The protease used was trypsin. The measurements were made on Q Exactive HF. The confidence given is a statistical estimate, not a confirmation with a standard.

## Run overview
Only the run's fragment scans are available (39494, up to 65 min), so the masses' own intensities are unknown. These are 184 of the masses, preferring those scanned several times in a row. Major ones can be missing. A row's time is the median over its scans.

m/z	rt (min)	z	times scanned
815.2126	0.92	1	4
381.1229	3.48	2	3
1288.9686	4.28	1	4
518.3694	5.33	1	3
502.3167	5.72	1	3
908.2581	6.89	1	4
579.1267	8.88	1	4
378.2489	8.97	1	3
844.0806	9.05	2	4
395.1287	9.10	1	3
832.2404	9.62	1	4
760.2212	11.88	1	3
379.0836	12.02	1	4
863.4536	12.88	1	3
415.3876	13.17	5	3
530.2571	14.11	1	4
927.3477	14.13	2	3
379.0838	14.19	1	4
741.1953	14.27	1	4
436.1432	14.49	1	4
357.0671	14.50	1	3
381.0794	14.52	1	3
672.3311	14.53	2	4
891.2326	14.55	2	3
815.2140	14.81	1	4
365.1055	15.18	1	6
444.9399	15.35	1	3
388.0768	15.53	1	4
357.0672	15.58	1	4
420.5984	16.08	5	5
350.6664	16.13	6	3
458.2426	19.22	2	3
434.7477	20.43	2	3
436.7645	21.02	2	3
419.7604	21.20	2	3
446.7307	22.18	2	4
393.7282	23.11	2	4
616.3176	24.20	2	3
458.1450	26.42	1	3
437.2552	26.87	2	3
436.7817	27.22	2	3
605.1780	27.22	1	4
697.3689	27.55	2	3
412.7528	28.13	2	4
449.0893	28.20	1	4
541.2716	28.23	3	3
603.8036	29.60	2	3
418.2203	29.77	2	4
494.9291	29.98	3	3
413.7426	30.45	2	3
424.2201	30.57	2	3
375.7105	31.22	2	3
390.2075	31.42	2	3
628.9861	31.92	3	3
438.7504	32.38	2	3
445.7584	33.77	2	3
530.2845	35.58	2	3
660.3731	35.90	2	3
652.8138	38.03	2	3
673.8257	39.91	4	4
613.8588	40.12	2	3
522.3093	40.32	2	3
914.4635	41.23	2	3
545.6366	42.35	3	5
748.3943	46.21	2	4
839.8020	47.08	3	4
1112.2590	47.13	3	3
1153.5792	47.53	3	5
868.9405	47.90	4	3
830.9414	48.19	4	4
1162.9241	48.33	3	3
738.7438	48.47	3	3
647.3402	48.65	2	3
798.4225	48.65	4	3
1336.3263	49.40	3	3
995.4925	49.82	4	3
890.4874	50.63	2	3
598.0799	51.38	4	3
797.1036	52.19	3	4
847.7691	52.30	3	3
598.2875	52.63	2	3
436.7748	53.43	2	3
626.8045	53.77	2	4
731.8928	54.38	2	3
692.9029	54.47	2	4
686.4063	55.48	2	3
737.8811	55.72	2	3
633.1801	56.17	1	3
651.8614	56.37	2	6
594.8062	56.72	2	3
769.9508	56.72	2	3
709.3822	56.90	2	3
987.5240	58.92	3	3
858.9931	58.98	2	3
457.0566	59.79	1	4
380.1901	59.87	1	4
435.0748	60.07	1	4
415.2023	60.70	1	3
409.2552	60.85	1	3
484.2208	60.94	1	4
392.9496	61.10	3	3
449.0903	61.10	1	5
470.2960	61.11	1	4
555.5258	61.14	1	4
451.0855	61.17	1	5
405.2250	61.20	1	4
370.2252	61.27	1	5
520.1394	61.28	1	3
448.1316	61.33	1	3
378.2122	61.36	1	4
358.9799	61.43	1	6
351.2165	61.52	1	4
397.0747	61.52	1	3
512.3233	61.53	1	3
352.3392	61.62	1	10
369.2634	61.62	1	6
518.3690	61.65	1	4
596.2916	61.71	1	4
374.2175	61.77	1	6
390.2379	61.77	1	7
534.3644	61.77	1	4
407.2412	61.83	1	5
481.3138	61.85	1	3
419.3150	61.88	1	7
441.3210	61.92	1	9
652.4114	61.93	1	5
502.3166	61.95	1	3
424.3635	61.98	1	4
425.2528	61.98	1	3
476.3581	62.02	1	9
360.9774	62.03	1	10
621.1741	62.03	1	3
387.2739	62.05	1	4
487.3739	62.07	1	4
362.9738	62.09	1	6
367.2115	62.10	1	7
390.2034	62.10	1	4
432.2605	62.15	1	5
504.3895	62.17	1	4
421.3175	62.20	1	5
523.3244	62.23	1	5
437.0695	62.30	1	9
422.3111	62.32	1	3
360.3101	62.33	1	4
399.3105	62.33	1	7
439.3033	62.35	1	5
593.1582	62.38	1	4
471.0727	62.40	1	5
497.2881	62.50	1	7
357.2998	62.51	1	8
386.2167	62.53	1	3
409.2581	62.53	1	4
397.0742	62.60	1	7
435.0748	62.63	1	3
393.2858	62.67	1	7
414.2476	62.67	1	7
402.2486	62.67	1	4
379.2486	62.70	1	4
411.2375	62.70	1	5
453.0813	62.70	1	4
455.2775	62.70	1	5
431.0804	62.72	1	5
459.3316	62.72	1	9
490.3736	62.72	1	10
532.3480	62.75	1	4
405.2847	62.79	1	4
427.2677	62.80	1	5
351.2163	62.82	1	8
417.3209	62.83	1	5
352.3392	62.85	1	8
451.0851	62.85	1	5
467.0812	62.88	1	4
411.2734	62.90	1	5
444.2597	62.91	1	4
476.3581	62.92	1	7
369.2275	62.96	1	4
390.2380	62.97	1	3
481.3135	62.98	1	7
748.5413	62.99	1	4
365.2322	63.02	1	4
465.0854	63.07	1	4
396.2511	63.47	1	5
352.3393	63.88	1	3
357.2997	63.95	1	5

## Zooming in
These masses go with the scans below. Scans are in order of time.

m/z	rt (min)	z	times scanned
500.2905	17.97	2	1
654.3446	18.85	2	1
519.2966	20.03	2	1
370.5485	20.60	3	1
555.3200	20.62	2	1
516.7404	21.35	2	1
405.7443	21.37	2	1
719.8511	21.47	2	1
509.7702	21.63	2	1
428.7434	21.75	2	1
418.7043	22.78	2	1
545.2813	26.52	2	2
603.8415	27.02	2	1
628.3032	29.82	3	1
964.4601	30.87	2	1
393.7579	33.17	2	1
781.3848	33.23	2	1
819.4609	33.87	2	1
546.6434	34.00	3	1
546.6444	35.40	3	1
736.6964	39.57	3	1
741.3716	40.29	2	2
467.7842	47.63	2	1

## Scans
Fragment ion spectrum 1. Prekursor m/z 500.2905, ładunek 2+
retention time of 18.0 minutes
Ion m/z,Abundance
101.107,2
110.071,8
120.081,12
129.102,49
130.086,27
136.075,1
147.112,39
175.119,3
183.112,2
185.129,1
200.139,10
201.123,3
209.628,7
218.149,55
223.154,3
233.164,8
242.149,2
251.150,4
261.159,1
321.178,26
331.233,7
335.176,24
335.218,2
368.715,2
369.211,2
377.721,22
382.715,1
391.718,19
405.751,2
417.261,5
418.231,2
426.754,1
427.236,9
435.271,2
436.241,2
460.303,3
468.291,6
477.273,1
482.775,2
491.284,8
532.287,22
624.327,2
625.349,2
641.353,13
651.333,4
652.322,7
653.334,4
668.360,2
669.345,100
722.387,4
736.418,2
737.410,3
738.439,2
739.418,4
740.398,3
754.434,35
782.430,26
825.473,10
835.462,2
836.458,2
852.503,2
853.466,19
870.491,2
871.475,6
Assigned peaks:
147.112  y1 +K
218.149  y2 +A
331.233  y3 +I
468.291  y4 +H
739.418  y6 +RD
852.503  y7 +I
426.754  y7^2
261.159  b2 +FI
417.261  b3 +R
532.287  b4 +D
669.345  b5 +H
335.176  b5^2
782.430  b6 +I
391.718  b6^2
853.466  b7 +A
427.236  b7^2
129.102  y1-H2O
130.086  y1-NH3
200.139  y2-H2O
201.123  y2-NH3
722.387  y6-NH3
651.333  b5-H2O
652.322  b5-NH3
382.715  b6-H2O^2
835.462  b7-H2O
418.231  b7-H2O^2
233.164  a2
641.353  a5
754.434  a6
825.473  a7
491.284  parent-H2O^2
185.129  IA internal
223.154  HI-CO internal
251.150  HI internal
101.107  imm K
110.071  imm H
120.081  imm F
Peptide call: FIRDHIAK
Certainty: 99%

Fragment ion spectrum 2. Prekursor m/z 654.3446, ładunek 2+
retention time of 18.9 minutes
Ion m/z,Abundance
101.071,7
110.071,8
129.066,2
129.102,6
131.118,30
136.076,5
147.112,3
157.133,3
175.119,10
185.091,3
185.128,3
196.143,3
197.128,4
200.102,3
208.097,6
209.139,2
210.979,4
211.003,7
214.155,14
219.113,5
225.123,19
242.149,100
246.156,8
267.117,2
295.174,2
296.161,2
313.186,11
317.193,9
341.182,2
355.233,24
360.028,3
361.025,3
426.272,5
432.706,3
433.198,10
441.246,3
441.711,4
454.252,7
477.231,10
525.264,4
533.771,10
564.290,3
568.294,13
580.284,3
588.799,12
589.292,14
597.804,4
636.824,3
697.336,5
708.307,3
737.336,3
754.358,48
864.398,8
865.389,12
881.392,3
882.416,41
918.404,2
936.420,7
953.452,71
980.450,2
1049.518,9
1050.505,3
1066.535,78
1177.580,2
Assigned peaks:
175.119  y1 +R
246.156  y2 +A
317.193  y3 +A
454.252  y4 +H
568.294  y5 +N
697.336  y6 +E
754.358  y7 +G
882.416  y8 +Q
441.711  y8^2
953.452  y9 +A
477.231  y9^2
1066.535  y10 +L
533.771  y10^2
597.804  y11^2 +Q
242.149  b2 +IQ
355.233  b3 +L
426.272  b4 +A
737.336  y7-NH3
864.398  y8-H2O
865.389  y8-NH3
432.706  y8-H2O^2
433.198  y8-NH3^2
936.420  y9-NH3
1049.518  y10-NH3
525.264  y10-NH3^2
588.799  y11-H2O^2
589.292  y11-NH3^2
225.123  b2-NH3
214.155  a2
157.133  LA-CO internal
185.128  LA internal
200.102  AQ internal
313.186  QLA internal
441.246  QLAQ internal
101.071  imm Q
110.071  imm H
Peptide call: IQLAQGENHAAR
Certainty: 99%

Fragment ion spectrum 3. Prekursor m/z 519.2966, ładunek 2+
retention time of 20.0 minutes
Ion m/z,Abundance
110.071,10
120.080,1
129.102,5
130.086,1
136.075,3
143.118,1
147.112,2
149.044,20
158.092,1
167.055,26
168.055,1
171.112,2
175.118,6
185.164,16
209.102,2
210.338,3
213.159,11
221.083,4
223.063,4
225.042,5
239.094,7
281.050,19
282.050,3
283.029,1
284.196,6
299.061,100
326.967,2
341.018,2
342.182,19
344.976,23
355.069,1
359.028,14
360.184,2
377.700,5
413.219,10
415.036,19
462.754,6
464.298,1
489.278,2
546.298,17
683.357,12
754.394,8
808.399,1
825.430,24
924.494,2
Assigned peaks:
175.118  y1 +R
489.278  y4 +NSL
546.298  y5 +G
683.357  y6 +H
342.182  y6^2
754.394  y7 +A
377.700  y7^2
825.430  y8 +A
413.219  y8^2
924.494  y9 +V
462.754  y9^2
213.159  b2 +IV
284.196  b3 +A
158.092  y1-NH3
808.399  y8-NH3
185.164  a2
110.071  imm H
Peptide call: IVAAHGNSLR
Certainty: 99%

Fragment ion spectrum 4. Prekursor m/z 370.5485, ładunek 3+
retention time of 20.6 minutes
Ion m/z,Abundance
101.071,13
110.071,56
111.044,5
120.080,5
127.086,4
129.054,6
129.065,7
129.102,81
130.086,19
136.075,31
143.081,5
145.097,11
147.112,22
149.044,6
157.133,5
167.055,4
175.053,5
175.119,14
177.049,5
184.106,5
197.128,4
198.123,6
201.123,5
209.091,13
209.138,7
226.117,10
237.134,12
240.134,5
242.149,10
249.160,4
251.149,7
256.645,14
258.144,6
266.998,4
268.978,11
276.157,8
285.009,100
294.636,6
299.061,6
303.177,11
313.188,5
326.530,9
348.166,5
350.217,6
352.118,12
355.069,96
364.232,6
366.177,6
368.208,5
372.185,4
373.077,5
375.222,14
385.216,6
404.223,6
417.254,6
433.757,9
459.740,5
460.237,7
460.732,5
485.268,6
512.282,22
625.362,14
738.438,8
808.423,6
Assigned peaks:
147.112  y1 +K
276.157  y2 +E
375.222  y3 +V
512.282  y4 +H
256.645  y4^2
625.362  y5 +L
313.188  y5^2
738.438  y6 +L
433.757  y8^2 +GA
372.185  b4
485.268  b5 +L
368.208  b7^2 +LH
129.102  y1-H2O
130.086  y1-NH3
258.144  y2-H2O
226.117  b2-H2O
242.149  GAL internal
348.166  HVE-H2O internal
350.217  LHV internal
364.232  LLH internal
366.177  HVE internal
110.071  imm H
Peptide call: DKGALLHVEK
Certainty: 99%

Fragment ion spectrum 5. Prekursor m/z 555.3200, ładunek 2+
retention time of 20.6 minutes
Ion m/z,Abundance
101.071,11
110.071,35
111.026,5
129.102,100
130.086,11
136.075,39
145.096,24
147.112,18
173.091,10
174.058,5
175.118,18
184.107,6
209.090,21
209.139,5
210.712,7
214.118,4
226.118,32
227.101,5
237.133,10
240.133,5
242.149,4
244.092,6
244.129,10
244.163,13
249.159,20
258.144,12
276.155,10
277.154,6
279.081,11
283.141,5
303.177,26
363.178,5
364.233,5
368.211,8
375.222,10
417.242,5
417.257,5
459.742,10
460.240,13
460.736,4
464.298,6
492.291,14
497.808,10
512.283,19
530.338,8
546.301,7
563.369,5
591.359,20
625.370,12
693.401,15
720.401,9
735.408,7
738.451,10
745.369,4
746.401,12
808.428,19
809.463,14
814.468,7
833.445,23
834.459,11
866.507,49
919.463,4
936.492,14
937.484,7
The same neutral mass as scan 4, in a different charge state and at about the same time. Recurring here: scan 4's b7^2, y1, y2, y3, y4, y5 and y6.
Assigned peaks:
147.112  y1 +K
276.155  y2 +E
375.222  y3 +V
512.283  y4 +H
625.370  y5 +L
738.451  y6 +L
866.507  y8 +GA
497.808  y9^2 +K
244.129  b2 +DK
735.408  b7
368.211  b7^2
129.102  y1-H2O
130.086  y1-NH3
258.144  y2-H2O
226.118  b2-H2O
227.101  b2-NH3
283.141  b3-H2O
242.149  GAL internal
364.233  LLH internal
110.071  imm H
Peptide call: DKGALLHVEK
Certainty: 99%
Probably mixed in: TAQDYLNKR/2 at m/z 554.79, with b2 173.091, y1 175.118, y3 417.257, y4 530.338, y5 693.401, y6 808.428, y7 936.492

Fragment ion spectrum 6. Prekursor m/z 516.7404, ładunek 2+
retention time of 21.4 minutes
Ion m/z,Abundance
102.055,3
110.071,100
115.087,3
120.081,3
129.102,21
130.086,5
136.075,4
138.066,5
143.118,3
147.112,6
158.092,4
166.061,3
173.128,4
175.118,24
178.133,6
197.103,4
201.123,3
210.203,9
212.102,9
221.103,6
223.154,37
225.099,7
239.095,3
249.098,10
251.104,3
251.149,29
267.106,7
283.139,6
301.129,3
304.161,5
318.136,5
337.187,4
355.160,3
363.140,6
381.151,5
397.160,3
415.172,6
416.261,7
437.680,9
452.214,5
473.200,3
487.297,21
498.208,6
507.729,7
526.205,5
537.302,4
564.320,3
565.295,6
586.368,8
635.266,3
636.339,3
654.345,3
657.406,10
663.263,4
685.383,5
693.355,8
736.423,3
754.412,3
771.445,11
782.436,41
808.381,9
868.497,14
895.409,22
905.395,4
Assigned peaks:
175.118  y1 +R
304.161  y2 +E
693.355  y5 +EFI
808.381  y6 +D
895.409  y7 +S
225.099  b2 +HS
158.092  y1-NH3
197.103  a2
507.729  parent-H2O^2
102.055  imm E
110.071  imm H
120.081  imm F
Peptide call: HSDEFIER
Certainty: 99%
Probably mixed in: EHNYHPNAVAAGLR/3 at m/z 516.93, with b2 267.106, b3 381.151, y4 416.261, y5 487.297, y6 586.368, y7 657.406, y8 771.445, y9 868.497

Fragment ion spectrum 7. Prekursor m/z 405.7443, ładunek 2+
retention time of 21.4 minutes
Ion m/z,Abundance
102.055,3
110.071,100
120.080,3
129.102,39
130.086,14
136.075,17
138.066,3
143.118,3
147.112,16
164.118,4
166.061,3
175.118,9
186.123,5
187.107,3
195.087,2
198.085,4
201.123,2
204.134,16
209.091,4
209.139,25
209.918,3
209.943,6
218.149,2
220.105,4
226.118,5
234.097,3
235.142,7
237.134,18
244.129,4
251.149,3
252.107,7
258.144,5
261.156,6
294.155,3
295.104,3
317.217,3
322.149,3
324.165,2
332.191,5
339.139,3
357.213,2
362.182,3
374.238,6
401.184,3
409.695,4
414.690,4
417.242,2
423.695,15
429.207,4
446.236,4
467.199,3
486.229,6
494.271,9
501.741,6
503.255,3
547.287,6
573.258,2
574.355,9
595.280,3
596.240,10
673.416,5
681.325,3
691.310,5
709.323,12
Assigned peaks:
147.112  y1 +K
204.134  y2 +G
317.217  y3 +I
374.238  y4 +G
574.355  y6 +SI
673.416  y7 +V
237.134  b2 +HV
324.165  b3 +S
494.271  b5 +IG
129.102  y1-H2O
130.086  y1-NH3
186.123  y2-H2O
187.107  y2-NH3
357.213  y4-NH3
209.139  a2
201.123  SI internal
258.144  SIG internal
110.071  imm H
Peptide call: HVSIGIGK
Certainty: 99%

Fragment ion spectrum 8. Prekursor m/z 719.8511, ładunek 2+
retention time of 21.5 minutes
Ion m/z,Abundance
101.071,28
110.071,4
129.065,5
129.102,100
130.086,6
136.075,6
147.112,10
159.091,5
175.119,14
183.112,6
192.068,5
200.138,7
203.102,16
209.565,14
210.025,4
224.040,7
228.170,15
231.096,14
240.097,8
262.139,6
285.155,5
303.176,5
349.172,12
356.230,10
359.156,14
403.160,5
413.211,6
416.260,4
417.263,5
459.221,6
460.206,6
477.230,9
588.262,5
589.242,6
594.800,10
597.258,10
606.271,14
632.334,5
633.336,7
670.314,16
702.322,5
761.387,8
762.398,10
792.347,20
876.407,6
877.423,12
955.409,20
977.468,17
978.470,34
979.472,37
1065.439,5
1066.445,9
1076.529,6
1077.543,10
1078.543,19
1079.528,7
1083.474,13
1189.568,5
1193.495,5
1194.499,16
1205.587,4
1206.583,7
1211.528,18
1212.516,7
Assigned peaks:
147.112  y1 +K
262.139  y2 +D
349.172  y3 +S
477.230  y4 +Q
606.271  y5 +E
792.347  y6 +W
955.409  y7 +Y
1083.474  y8 +Q
1211.528  y9 +Q
670.314  y10^2 +K
228.170  b2 +VK
356.230  b3 +Q
129.102  y1-H2O
130.086  y1-NH3
459.221  y4-H2O
460.206  y4-NH3
588.262  y5-H2O
589.242  y5-NH3
1066.445  y8-NH3
1194.499  y9-NH3
597.258  y9-H2O^2
101.071  imm Q
136.075  imm Y
159.091  imm W
Peptide call: VKQQYWEQSDK
Certainty: 99%

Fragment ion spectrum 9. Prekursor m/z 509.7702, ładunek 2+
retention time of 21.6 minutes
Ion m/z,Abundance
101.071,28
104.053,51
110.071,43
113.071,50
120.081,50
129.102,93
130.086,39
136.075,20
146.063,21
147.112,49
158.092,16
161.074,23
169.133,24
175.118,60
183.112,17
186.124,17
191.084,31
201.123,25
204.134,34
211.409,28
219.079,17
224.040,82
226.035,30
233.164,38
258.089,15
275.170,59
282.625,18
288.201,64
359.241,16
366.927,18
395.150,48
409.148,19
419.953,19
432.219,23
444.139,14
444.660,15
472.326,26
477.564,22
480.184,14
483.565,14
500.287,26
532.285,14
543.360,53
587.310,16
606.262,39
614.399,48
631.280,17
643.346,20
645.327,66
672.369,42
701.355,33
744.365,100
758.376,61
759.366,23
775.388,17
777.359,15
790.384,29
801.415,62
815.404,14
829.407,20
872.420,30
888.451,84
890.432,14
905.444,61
Assigned peaks:
147.112  y1 +K
204.134  y2 +G
275.170  y3 +A
643.346  y6 +RPD
758.376  y7 +D
905.444  y8 +F
532.285  b4
744.365  b6 +PD
815.404  b7 +A
872.420  b8 +G
129.102  y1-H2O
130.086  y1-NH3
186.124  y2-H2O
233.164  a2
120.081  imm F
Peptide call: LFDRPDAGK
Certainty: 99%
Probably mixed in: MSGVNVQER/2 at m/z 510.25, with y1 175.118, b2 219.079, y3 432.219, y5 645.327, y7 801.415, y8 888.451

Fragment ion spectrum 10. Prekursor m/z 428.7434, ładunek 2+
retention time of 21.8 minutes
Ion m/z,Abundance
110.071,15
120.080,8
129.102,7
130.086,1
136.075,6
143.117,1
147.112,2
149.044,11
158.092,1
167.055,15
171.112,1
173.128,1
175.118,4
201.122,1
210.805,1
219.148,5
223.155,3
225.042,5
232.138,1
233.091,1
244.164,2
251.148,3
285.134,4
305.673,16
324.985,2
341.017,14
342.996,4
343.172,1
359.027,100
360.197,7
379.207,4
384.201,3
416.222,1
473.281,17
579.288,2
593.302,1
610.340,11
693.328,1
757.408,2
Assigned peaks:
175.118  y1 +R
232.138  y2 +G
360.197  y3 +Q
473.281  y4 +I
610.340  y5 +H
305.673  y5^2
757.408  y6 +F
379.207  y6^2
384.201  b3 +VFH
158.092  y1-NH3
343.172  y3-NH3
219.148  a2
110.071  imm H
120.080  imm F
Peptide call: VFHIQGR
Certainty: 99%

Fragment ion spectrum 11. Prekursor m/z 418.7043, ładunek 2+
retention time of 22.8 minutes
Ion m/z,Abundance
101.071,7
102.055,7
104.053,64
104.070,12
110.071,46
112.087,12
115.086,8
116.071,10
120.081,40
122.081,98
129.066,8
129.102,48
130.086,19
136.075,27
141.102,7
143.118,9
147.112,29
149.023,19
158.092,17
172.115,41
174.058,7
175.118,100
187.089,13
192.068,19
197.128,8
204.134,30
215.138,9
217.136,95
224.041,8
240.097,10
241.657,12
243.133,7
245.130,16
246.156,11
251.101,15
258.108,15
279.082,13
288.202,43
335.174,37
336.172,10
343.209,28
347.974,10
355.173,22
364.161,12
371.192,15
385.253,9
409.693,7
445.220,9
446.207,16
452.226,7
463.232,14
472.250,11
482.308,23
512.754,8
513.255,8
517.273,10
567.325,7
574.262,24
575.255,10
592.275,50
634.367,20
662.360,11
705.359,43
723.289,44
Assigned peaks:
147.112  y1 +K
204.134  y2 +G
335.174  y3 +M
463.232  y4 +Q
592.275  y5 +E
705.359  y6 +L
245.130  b2 +ML
129.102  y1-H2O
130.086  y1-NH3
445.220  y4-H2O
446.207  y4-NH3
574.262  y5-H2O
217.136  a2
409.693  parent-H2O^2
371.192  LEQ internal
101.071  imm Q
102.055  imm E
104.053  imm M
Peptide call: MLEQMGK
Certainty: 99%

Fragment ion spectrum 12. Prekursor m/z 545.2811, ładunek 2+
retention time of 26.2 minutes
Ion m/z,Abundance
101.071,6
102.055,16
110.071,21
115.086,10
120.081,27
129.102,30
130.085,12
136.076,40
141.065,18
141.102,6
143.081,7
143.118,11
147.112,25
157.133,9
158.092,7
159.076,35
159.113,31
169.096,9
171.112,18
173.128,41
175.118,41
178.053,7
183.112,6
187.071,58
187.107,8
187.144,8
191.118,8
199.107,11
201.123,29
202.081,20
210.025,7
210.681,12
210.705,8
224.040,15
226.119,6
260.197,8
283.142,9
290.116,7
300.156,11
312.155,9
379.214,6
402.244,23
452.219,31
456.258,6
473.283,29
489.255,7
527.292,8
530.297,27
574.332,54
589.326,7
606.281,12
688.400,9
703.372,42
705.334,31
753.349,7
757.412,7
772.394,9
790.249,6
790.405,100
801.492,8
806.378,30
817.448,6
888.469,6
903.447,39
Assigned peaks:
175.118  y1 +R
402.244  y4 +GGL
473.283  y5 +A
574.332  y6 +T
703.372  y7 +E
790.405  y8 +S
187.071  b2 +GE
300.156  b3 +L
158.092  y1-NH3
456.258  y5-NH3
772.394  y8-H2O
159.076  a2
102.055  imm E
Peptide call: GELSETAGGLR
Certainty: 99%

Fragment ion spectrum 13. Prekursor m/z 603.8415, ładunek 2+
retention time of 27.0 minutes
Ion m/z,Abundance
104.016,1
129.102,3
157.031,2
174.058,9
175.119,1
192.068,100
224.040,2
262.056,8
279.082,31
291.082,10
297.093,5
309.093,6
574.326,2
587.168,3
Assigned peaks:
129.102  y1-H2O
Peptide call: ADKYEIAVVAK
Certainty: 50%

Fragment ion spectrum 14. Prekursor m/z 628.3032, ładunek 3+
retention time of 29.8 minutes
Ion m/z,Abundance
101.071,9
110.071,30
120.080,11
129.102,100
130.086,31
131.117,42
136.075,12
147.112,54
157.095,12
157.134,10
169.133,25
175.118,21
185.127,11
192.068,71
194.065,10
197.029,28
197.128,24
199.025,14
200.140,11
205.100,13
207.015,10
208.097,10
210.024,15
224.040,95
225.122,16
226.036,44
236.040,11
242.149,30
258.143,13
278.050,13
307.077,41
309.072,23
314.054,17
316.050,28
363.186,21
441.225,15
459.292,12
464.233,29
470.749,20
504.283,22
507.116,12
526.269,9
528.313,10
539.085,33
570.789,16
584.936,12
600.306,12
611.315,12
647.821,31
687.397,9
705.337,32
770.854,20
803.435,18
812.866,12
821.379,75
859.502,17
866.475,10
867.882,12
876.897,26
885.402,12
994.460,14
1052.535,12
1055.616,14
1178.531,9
Assigned peaks:
147.112  y1 +K
363.186  y3 +SE
464.233  y4 +T
866.475  y7 +RFV
1052.535  y9 +AD
647.821  y11^2 +NQ
705.337  y12^2 +D
770.854  y13^2 +M
821.379  y14^2 +T
885.402  y15^2 +Q
242.149  b2 +IQ
129.102  y1-H2O
130.086  y1-NH3
258.143  y2-H2O
812.866  y14-NH3^2
876.897  y15-NH3^2
225.122  b2-NH3
101.071  imm Q
120.080  imm F
Peptide call: IQTMDNQADRFVTSEK
Certainty: 99%

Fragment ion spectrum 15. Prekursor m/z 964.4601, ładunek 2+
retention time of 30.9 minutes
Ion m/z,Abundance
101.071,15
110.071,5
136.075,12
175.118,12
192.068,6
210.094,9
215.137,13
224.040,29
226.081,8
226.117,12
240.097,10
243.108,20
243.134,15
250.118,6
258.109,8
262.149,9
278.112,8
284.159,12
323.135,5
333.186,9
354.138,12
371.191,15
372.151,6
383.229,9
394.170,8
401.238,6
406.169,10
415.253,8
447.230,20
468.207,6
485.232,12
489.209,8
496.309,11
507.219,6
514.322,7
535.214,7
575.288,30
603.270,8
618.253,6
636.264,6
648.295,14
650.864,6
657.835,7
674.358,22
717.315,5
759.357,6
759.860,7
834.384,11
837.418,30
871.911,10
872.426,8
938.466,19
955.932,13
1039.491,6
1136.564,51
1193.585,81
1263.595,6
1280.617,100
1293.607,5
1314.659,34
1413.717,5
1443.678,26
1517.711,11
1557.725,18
Assigned peaks:
175.118  y1 +R
262.149  y2 +S
333.186  y3 +A
447.230  y4 +N
575.288  y5 +Q
674.358  y6 +V
837.418  y7 +Y
938.466  y8 +T
1136.564  y10 +PT
1193.585  y11 +G
1280.617  y12 +S
1443.678  y13 +Y
1557.725  y14 +N
243.134  b2 +IE
371.191  b3 +Q
485.232  b4 +N
648.295  b5 +Y
1263.595  y12-NH3
834.384  y15-H2O^2
468.207  b4-NH3
717.315  b6-H2O
215.137  a2
240.097  EQ-H2O internal
243.108  QN internal
250.118  NY-CO internal
258.109  EQ internal
278.112  NY internal
354.138  EQN-H2O internal
372.151  EQN internal
406.169  QNY internal
535.214  EQNY internal
101.071  imm Q
136.075  imm Y
Peptide call: IEQNYSGPTTYVQNASR
Certainty: 99%

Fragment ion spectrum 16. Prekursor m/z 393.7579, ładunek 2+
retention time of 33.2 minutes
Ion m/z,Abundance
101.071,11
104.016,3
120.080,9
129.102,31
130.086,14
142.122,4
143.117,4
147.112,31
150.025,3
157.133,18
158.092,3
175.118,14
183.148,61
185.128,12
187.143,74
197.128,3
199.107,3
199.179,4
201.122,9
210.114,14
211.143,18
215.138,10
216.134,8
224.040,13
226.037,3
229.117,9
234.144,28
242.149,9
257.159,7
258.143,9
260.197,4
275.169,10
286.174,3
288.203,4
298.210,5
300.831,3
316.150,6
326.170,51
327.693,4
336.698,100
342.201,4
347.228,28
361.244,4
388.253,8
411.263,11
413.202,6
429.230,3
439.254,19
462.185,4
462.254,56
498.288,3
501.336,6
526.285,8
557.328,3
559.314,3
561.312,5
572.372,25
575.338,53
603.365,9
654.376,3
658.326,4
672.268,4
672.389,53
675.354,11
Assigned peaks:
147.112  y1 +K
275.169  y2 +Q
388.253  y3 +L
501.336  y4 +L
572.372  y5 +A
215.138  b2 +TL
286.174  b3 +A
129.102  y1-H2O
130.086  y1-NH3
257.159  y2-H2O
258.143  y2-NH3
197.128  b2-H2O
187.143  a2
298.210  LAL internal
101.071  imm Q
Peptide call: TLALLQK
Certainty: 80%

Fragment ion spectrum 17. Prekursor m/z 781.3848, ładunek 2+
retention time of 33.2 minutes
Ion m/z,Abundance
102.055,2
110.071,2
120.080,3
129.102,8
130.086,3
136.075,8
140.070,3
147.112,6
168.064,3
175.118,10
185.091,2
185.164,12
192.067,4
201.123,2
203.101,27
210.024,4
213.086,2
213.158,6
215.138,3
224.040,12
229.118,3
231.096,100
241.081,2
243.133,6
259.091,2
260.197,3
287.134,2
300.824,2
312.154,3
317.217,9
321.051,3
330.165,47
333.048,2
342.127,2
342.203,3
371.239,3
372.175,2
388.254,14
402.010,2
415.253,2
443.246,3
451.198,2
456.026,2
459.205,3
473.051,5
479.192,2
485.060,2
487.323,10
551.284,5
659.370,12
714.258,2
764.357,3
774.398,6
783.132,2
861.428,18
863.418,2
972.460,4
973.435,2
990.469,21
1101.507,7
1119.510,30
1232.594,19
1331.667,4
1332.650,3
Assigned peaks:
147.112  y1 +K
260.197  y2 +L
317.217  y3 +G
388.254  y4 +A
487.323  y5 +V
659.370  y7 +GD
774.398  y8 +D
861.428  y9 +S
990.469  y10 +E
1119.510  y11 +E
1232.594  y12 +I
1331.667  y13 +V
231.096  b2 +TE
330.165  b3 +V
443.246  b4 +I
129.102  y1-H2O
130.086  y1-NH3
972.460  y10-H2O
973.435  y10-NH3
1101.507  y11-H2O
213.086  b2-H2O
312.154  b3-H2O
203.101  a2
415.253  a4
185.164  VI-CO internal
201.123  EV-CO internal
213.158  VI internal
215.138  IE-CO internal
229.118  EV internal
241.081  EE-H2O internal
243.133  IE internal
259.091  EE internal
342.203  EVI internal
372.175  IEE internal
459.205  IEES internal
102.055  imm E
Peptide call: TEVIEESDGDVAGLK
Certainty: 99%

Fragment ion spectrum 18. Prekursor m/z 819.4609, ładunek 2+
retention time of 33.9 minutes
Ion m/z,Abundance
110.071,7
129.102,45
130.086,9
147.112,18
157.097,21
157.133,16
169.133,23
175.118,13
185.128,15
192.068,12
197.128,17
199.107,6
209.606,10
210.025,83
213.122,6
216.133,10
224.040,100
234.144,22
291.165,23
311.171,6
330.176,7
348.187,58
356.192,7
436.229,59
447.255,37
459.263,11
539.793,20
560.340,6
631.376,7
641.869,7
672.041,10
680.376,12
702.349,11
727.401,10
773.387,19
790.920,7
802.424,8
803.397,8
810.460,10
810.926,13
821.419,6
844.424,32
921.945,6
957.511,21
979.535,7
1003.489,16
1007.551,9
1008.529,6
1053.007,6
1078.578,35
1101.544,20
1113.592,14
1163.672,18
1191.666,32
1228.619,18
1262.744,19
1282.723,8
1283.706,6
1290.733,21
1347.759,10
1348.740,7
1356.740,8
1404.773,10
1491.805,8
Assigned peaks:
147.112  y1 +K
234.144  y2 +S
291.165  y3 +G
348.187  y4 +G
447.255  y5 +V
560.340  y6 +I
631.376  y7 +A
1282.723  y13
641.869  y13^2
727.401  y15^2 +GN
185.128  b2 +AL
356.192  b4 +GN
680.376  b7 +PAR
1007.551  b10 +PMV
1078.578  b11 +A
539.793  b11^2
1191.666  b12 +I
1290.733  b13 +V
1347.759  b14 +G
1404.773  b15 +G
1491.805  b16 +S
129.102  y1-H2O
130.086  y1-NH3
216.133  y2-H2O
330.176  y4-H2O
157.133  a2
1163.672  a12
1262.744  a13
810.460  parent-H2O^2
Peptide call: ALGNPARPMVAIVGGSK
Certainty: 99%
Probably mixed in: GVTPVYFDSHKDGVIAANEAVNR/3 at m/z 820.42, with b2 157.097, y1 175.118, y4 459.263, y6 702.349, y7 773.387, y8 844.424, y9 957.511, y11 1113.592, y12 1228.619

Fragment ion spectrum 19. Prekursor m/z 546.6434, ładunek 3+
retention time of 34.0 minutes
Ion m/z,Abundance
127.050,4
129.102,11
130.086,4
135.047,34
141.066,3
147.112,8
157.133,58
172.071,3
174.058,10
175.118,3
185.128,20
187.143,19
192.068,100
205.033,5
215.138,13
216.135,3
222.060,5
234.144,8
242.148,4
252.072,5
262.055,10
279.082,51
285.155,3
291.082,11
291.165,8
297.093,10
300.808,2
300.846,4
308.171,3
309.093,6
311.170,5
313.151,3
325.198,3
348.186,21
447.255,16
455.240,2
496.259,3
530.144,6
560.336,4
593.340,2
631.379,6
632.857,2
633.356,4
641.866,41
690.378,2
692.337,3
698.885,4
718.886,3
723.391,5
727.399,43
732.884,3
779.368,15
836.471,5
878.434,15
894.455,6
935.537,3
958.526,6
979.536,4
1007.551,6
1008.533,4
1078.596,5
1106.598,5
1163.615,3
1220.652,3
The same neutral mass as scan 18, in a different charge state and at about the same time. The peaks in common include that scan's y2, y3, y4, y5, y6, y7, y13^2 and y15^2.
Assigned peaks:
147.112  y1 +K
234.144  y2 +S
291.165  y3 +G
348.186  y4 +G
447.255  y5 +V
560.336  y6 +I
631.379  y7 +A
958.526  y10 +PMV
593.340  y12^2 +AR
641.866  y13^2 +P
698.885  y14^2 +N
727.399  y15^2 +G
185.128  b2 +AL
242.148  b3 +G
1007.551  b10
129.102  y1-H2O
130.086  y1-NH3
216.135  y2-H2O
632.857  y13-H2O^2
633.356  y13-NH3^2
690.378  y14-NH3^2
718.886  y15-NH3^2
157.133  a2
172.071  GN internal
285.155  LGN internal
325.198  PAR internal
Peptide call: ALGNPARPMVAIVGGSK
Certainty: 99%

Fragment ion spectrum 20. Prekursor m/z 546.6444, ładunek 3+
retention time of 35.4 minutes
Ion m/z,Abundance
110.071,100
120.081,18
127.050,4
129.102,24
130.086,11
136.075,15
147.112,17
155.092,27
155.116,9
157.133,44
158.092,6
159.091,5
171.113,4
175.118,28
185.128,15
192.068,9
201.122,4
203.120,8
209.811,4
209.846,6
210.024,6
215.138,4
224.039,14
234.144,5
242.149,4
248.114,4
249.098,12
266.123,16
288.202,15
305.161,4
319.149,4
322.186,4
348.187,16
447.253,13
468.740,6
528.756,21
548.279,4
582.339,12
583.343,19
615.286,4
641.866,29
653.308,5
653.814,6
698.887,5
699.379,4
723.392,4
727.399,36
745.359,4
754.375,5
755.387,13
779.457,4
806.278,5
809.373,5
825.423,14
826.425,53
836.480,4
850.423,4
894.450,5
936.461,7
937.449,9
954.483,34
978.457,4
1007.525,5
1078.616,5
The same precursor as scan 19. The peaks in common include that scan's b3, y1, y2, y4, y5, y13^2, y14^2 and y15^2.
Assigned peaks:
147.112  y1 +K
234.144  y2 +S
348.187  y4 +GG
447.253  y5 +V
641.866  y13^2
698.887  y14^2 +N
727.399  y15^2 +G
185.128  b2 +AL
242.149  b3 +G
129.102  y1-H2O
130.086  y1-NH3
157.133  a2
Peptide call: ALGNPARPMVAIVGGSK
Certainty: 90%

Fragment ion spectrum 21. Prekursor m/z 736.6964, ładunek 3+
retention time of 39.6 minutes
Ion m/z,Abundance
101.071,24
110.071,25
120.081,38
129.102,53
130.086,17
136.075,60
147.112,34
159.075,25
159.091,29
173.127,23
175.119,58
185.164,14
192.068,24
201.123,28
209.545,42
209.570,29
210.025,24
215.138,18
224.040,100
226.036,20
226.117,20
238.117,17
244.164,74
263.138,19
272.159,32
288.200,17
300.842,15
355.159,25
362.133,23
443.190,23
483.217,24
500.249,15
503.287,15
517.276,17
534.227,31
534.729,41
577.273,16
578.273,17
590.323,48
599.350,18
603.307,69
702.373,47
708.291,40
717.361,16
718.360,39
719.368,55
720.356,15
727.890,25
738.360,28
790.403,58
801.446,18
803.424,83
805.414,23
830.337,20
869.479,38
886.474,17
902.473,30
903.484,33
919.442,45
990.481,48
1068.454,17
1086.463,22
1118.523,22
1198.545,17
Assigned peaks:
175.119  y1 +R
503.287  y4 +SLQ
590.323  y5 +S
719.368  y6 +E
790.403  y7 +A
919.442  y8 +E
990.481  y9 +A
1118.523  y10 +Q
159.075  b2 +SA
272.159  b3 +I
244.164  a3
355.159  PEQ internal
483.217  PEQQ internal
101.071  imm Q
136.075  imm Y
Peptide call: SAIYTLSPEQQAEAESSLQR
Certainty: 99%

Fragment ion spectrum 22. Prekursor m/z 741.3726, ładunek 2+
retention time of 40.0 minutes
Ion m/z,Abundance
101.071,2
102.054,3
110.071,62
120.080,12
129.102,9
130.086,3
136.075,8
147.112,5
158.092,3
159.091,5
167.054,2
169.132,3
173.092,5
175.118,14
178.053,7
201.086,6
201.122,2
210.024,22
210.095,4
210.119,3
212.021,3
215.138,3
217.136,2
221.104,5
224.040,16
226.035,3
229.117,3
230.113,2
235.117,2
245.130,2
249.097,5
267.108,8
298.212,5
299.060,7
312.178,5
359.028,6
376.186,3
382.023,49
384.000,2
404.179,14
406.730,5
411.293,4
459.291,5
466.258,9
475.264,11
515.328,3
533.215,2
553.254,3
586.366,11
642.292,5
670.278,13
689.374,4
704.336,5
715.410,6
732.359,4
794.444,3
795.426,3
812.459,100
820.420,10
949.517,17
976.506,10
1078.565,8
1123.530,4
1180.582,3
Assigned peaks:
147.112  y1 +K
459.291  y4 +AQL
689.374  y6 +TE
820.420  y7 +M
976.506  y9 +GV
201.086  b2 +AE
129.102  y1-H2O
130.086  y1-NH3
173.092  a2
732.359  parent-H2O^2
101.071  imm Q
102.054  imm E
120.080  imm F
Peptide call: AETGFGVMTEAQLK
Certainty: 90%

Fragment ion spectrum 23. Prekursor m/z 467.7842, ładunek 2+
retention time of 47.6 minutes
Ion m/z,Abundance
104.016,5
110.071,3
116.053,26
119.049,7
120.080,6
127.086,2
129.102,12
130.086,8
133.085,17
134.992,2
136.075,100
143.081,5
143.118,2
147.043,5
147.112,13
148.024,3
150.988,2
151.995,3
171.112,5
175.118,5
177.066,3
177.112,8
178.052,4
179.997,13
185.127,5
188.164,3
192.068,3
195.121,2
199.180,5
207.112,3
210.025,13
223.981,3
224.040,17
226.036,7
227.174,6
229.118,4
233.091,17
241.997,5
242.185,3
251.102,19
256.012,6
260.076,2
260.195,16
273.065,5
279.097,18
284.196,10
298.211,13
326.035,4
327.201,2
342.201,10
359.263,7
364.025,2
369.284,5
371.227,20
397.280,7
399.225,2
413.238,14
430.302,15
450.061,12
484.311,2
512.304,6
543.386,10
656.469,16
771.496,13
Assigned peaks:
147.112  y1 +K
260.195  y2 +L
359.263  y3 +V
430.302  y4 +A
543.386  y5 +I
656.469  y6 +L
771.496  y7 +D
279.097  b2 +YD
129.102  y1-H2O
130.086  y1-NH3
242.185  y2-H2O
251.102  a2
284.196  IAV internal
298.211  LIA internal
342.201  DLI internal
397.280  LIAV internal
413.238  DLIA internal
136.075  imm Y
Peptide call: YDLIAVLK
Certainty: 99%

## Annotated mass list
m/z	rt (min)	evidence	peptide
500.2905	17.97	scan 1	FIRDHIAK
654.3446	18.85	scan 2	IQLAQGENHAAR
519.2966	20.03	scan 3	IVAAHGNSLR
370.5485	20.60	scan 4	DKGALLHVEK
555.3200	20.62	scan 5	DKGALLHVEK
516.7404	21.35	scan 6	HSDEFIER
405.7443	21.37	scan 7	HVSIGIGK
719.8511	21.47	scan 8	VKQQYWEQSDK
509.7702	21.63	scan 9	LFDRPDAGK
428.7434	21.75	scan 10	VFHIQGR
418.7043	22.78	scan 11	MLEQMGK
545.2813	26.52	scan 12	GELSETAGGLR
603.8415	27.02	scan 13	ADKYEIAVVAK (only a guess)
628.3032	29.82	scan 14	IQTMDNQADRFVTSEK
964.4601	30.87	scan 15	IEQNYSGPTTYVQNASR
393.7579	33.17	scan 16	TLALLQK (uncertain)
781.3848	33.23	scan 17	TEVIEESDGDVAGLK
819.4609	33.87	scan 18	ALGNPARPMVAIVGGSK
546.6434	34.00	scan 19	ALGNPARPMVAIVGGSK
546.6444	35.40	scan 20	ALGNPARPMVAIVGGSK
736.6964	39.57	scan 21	SAIYTLSPEQQAEAESSLQR
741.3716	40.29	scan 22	AETGFGVMTEAQLK
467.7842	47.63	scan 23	YDLIAVLK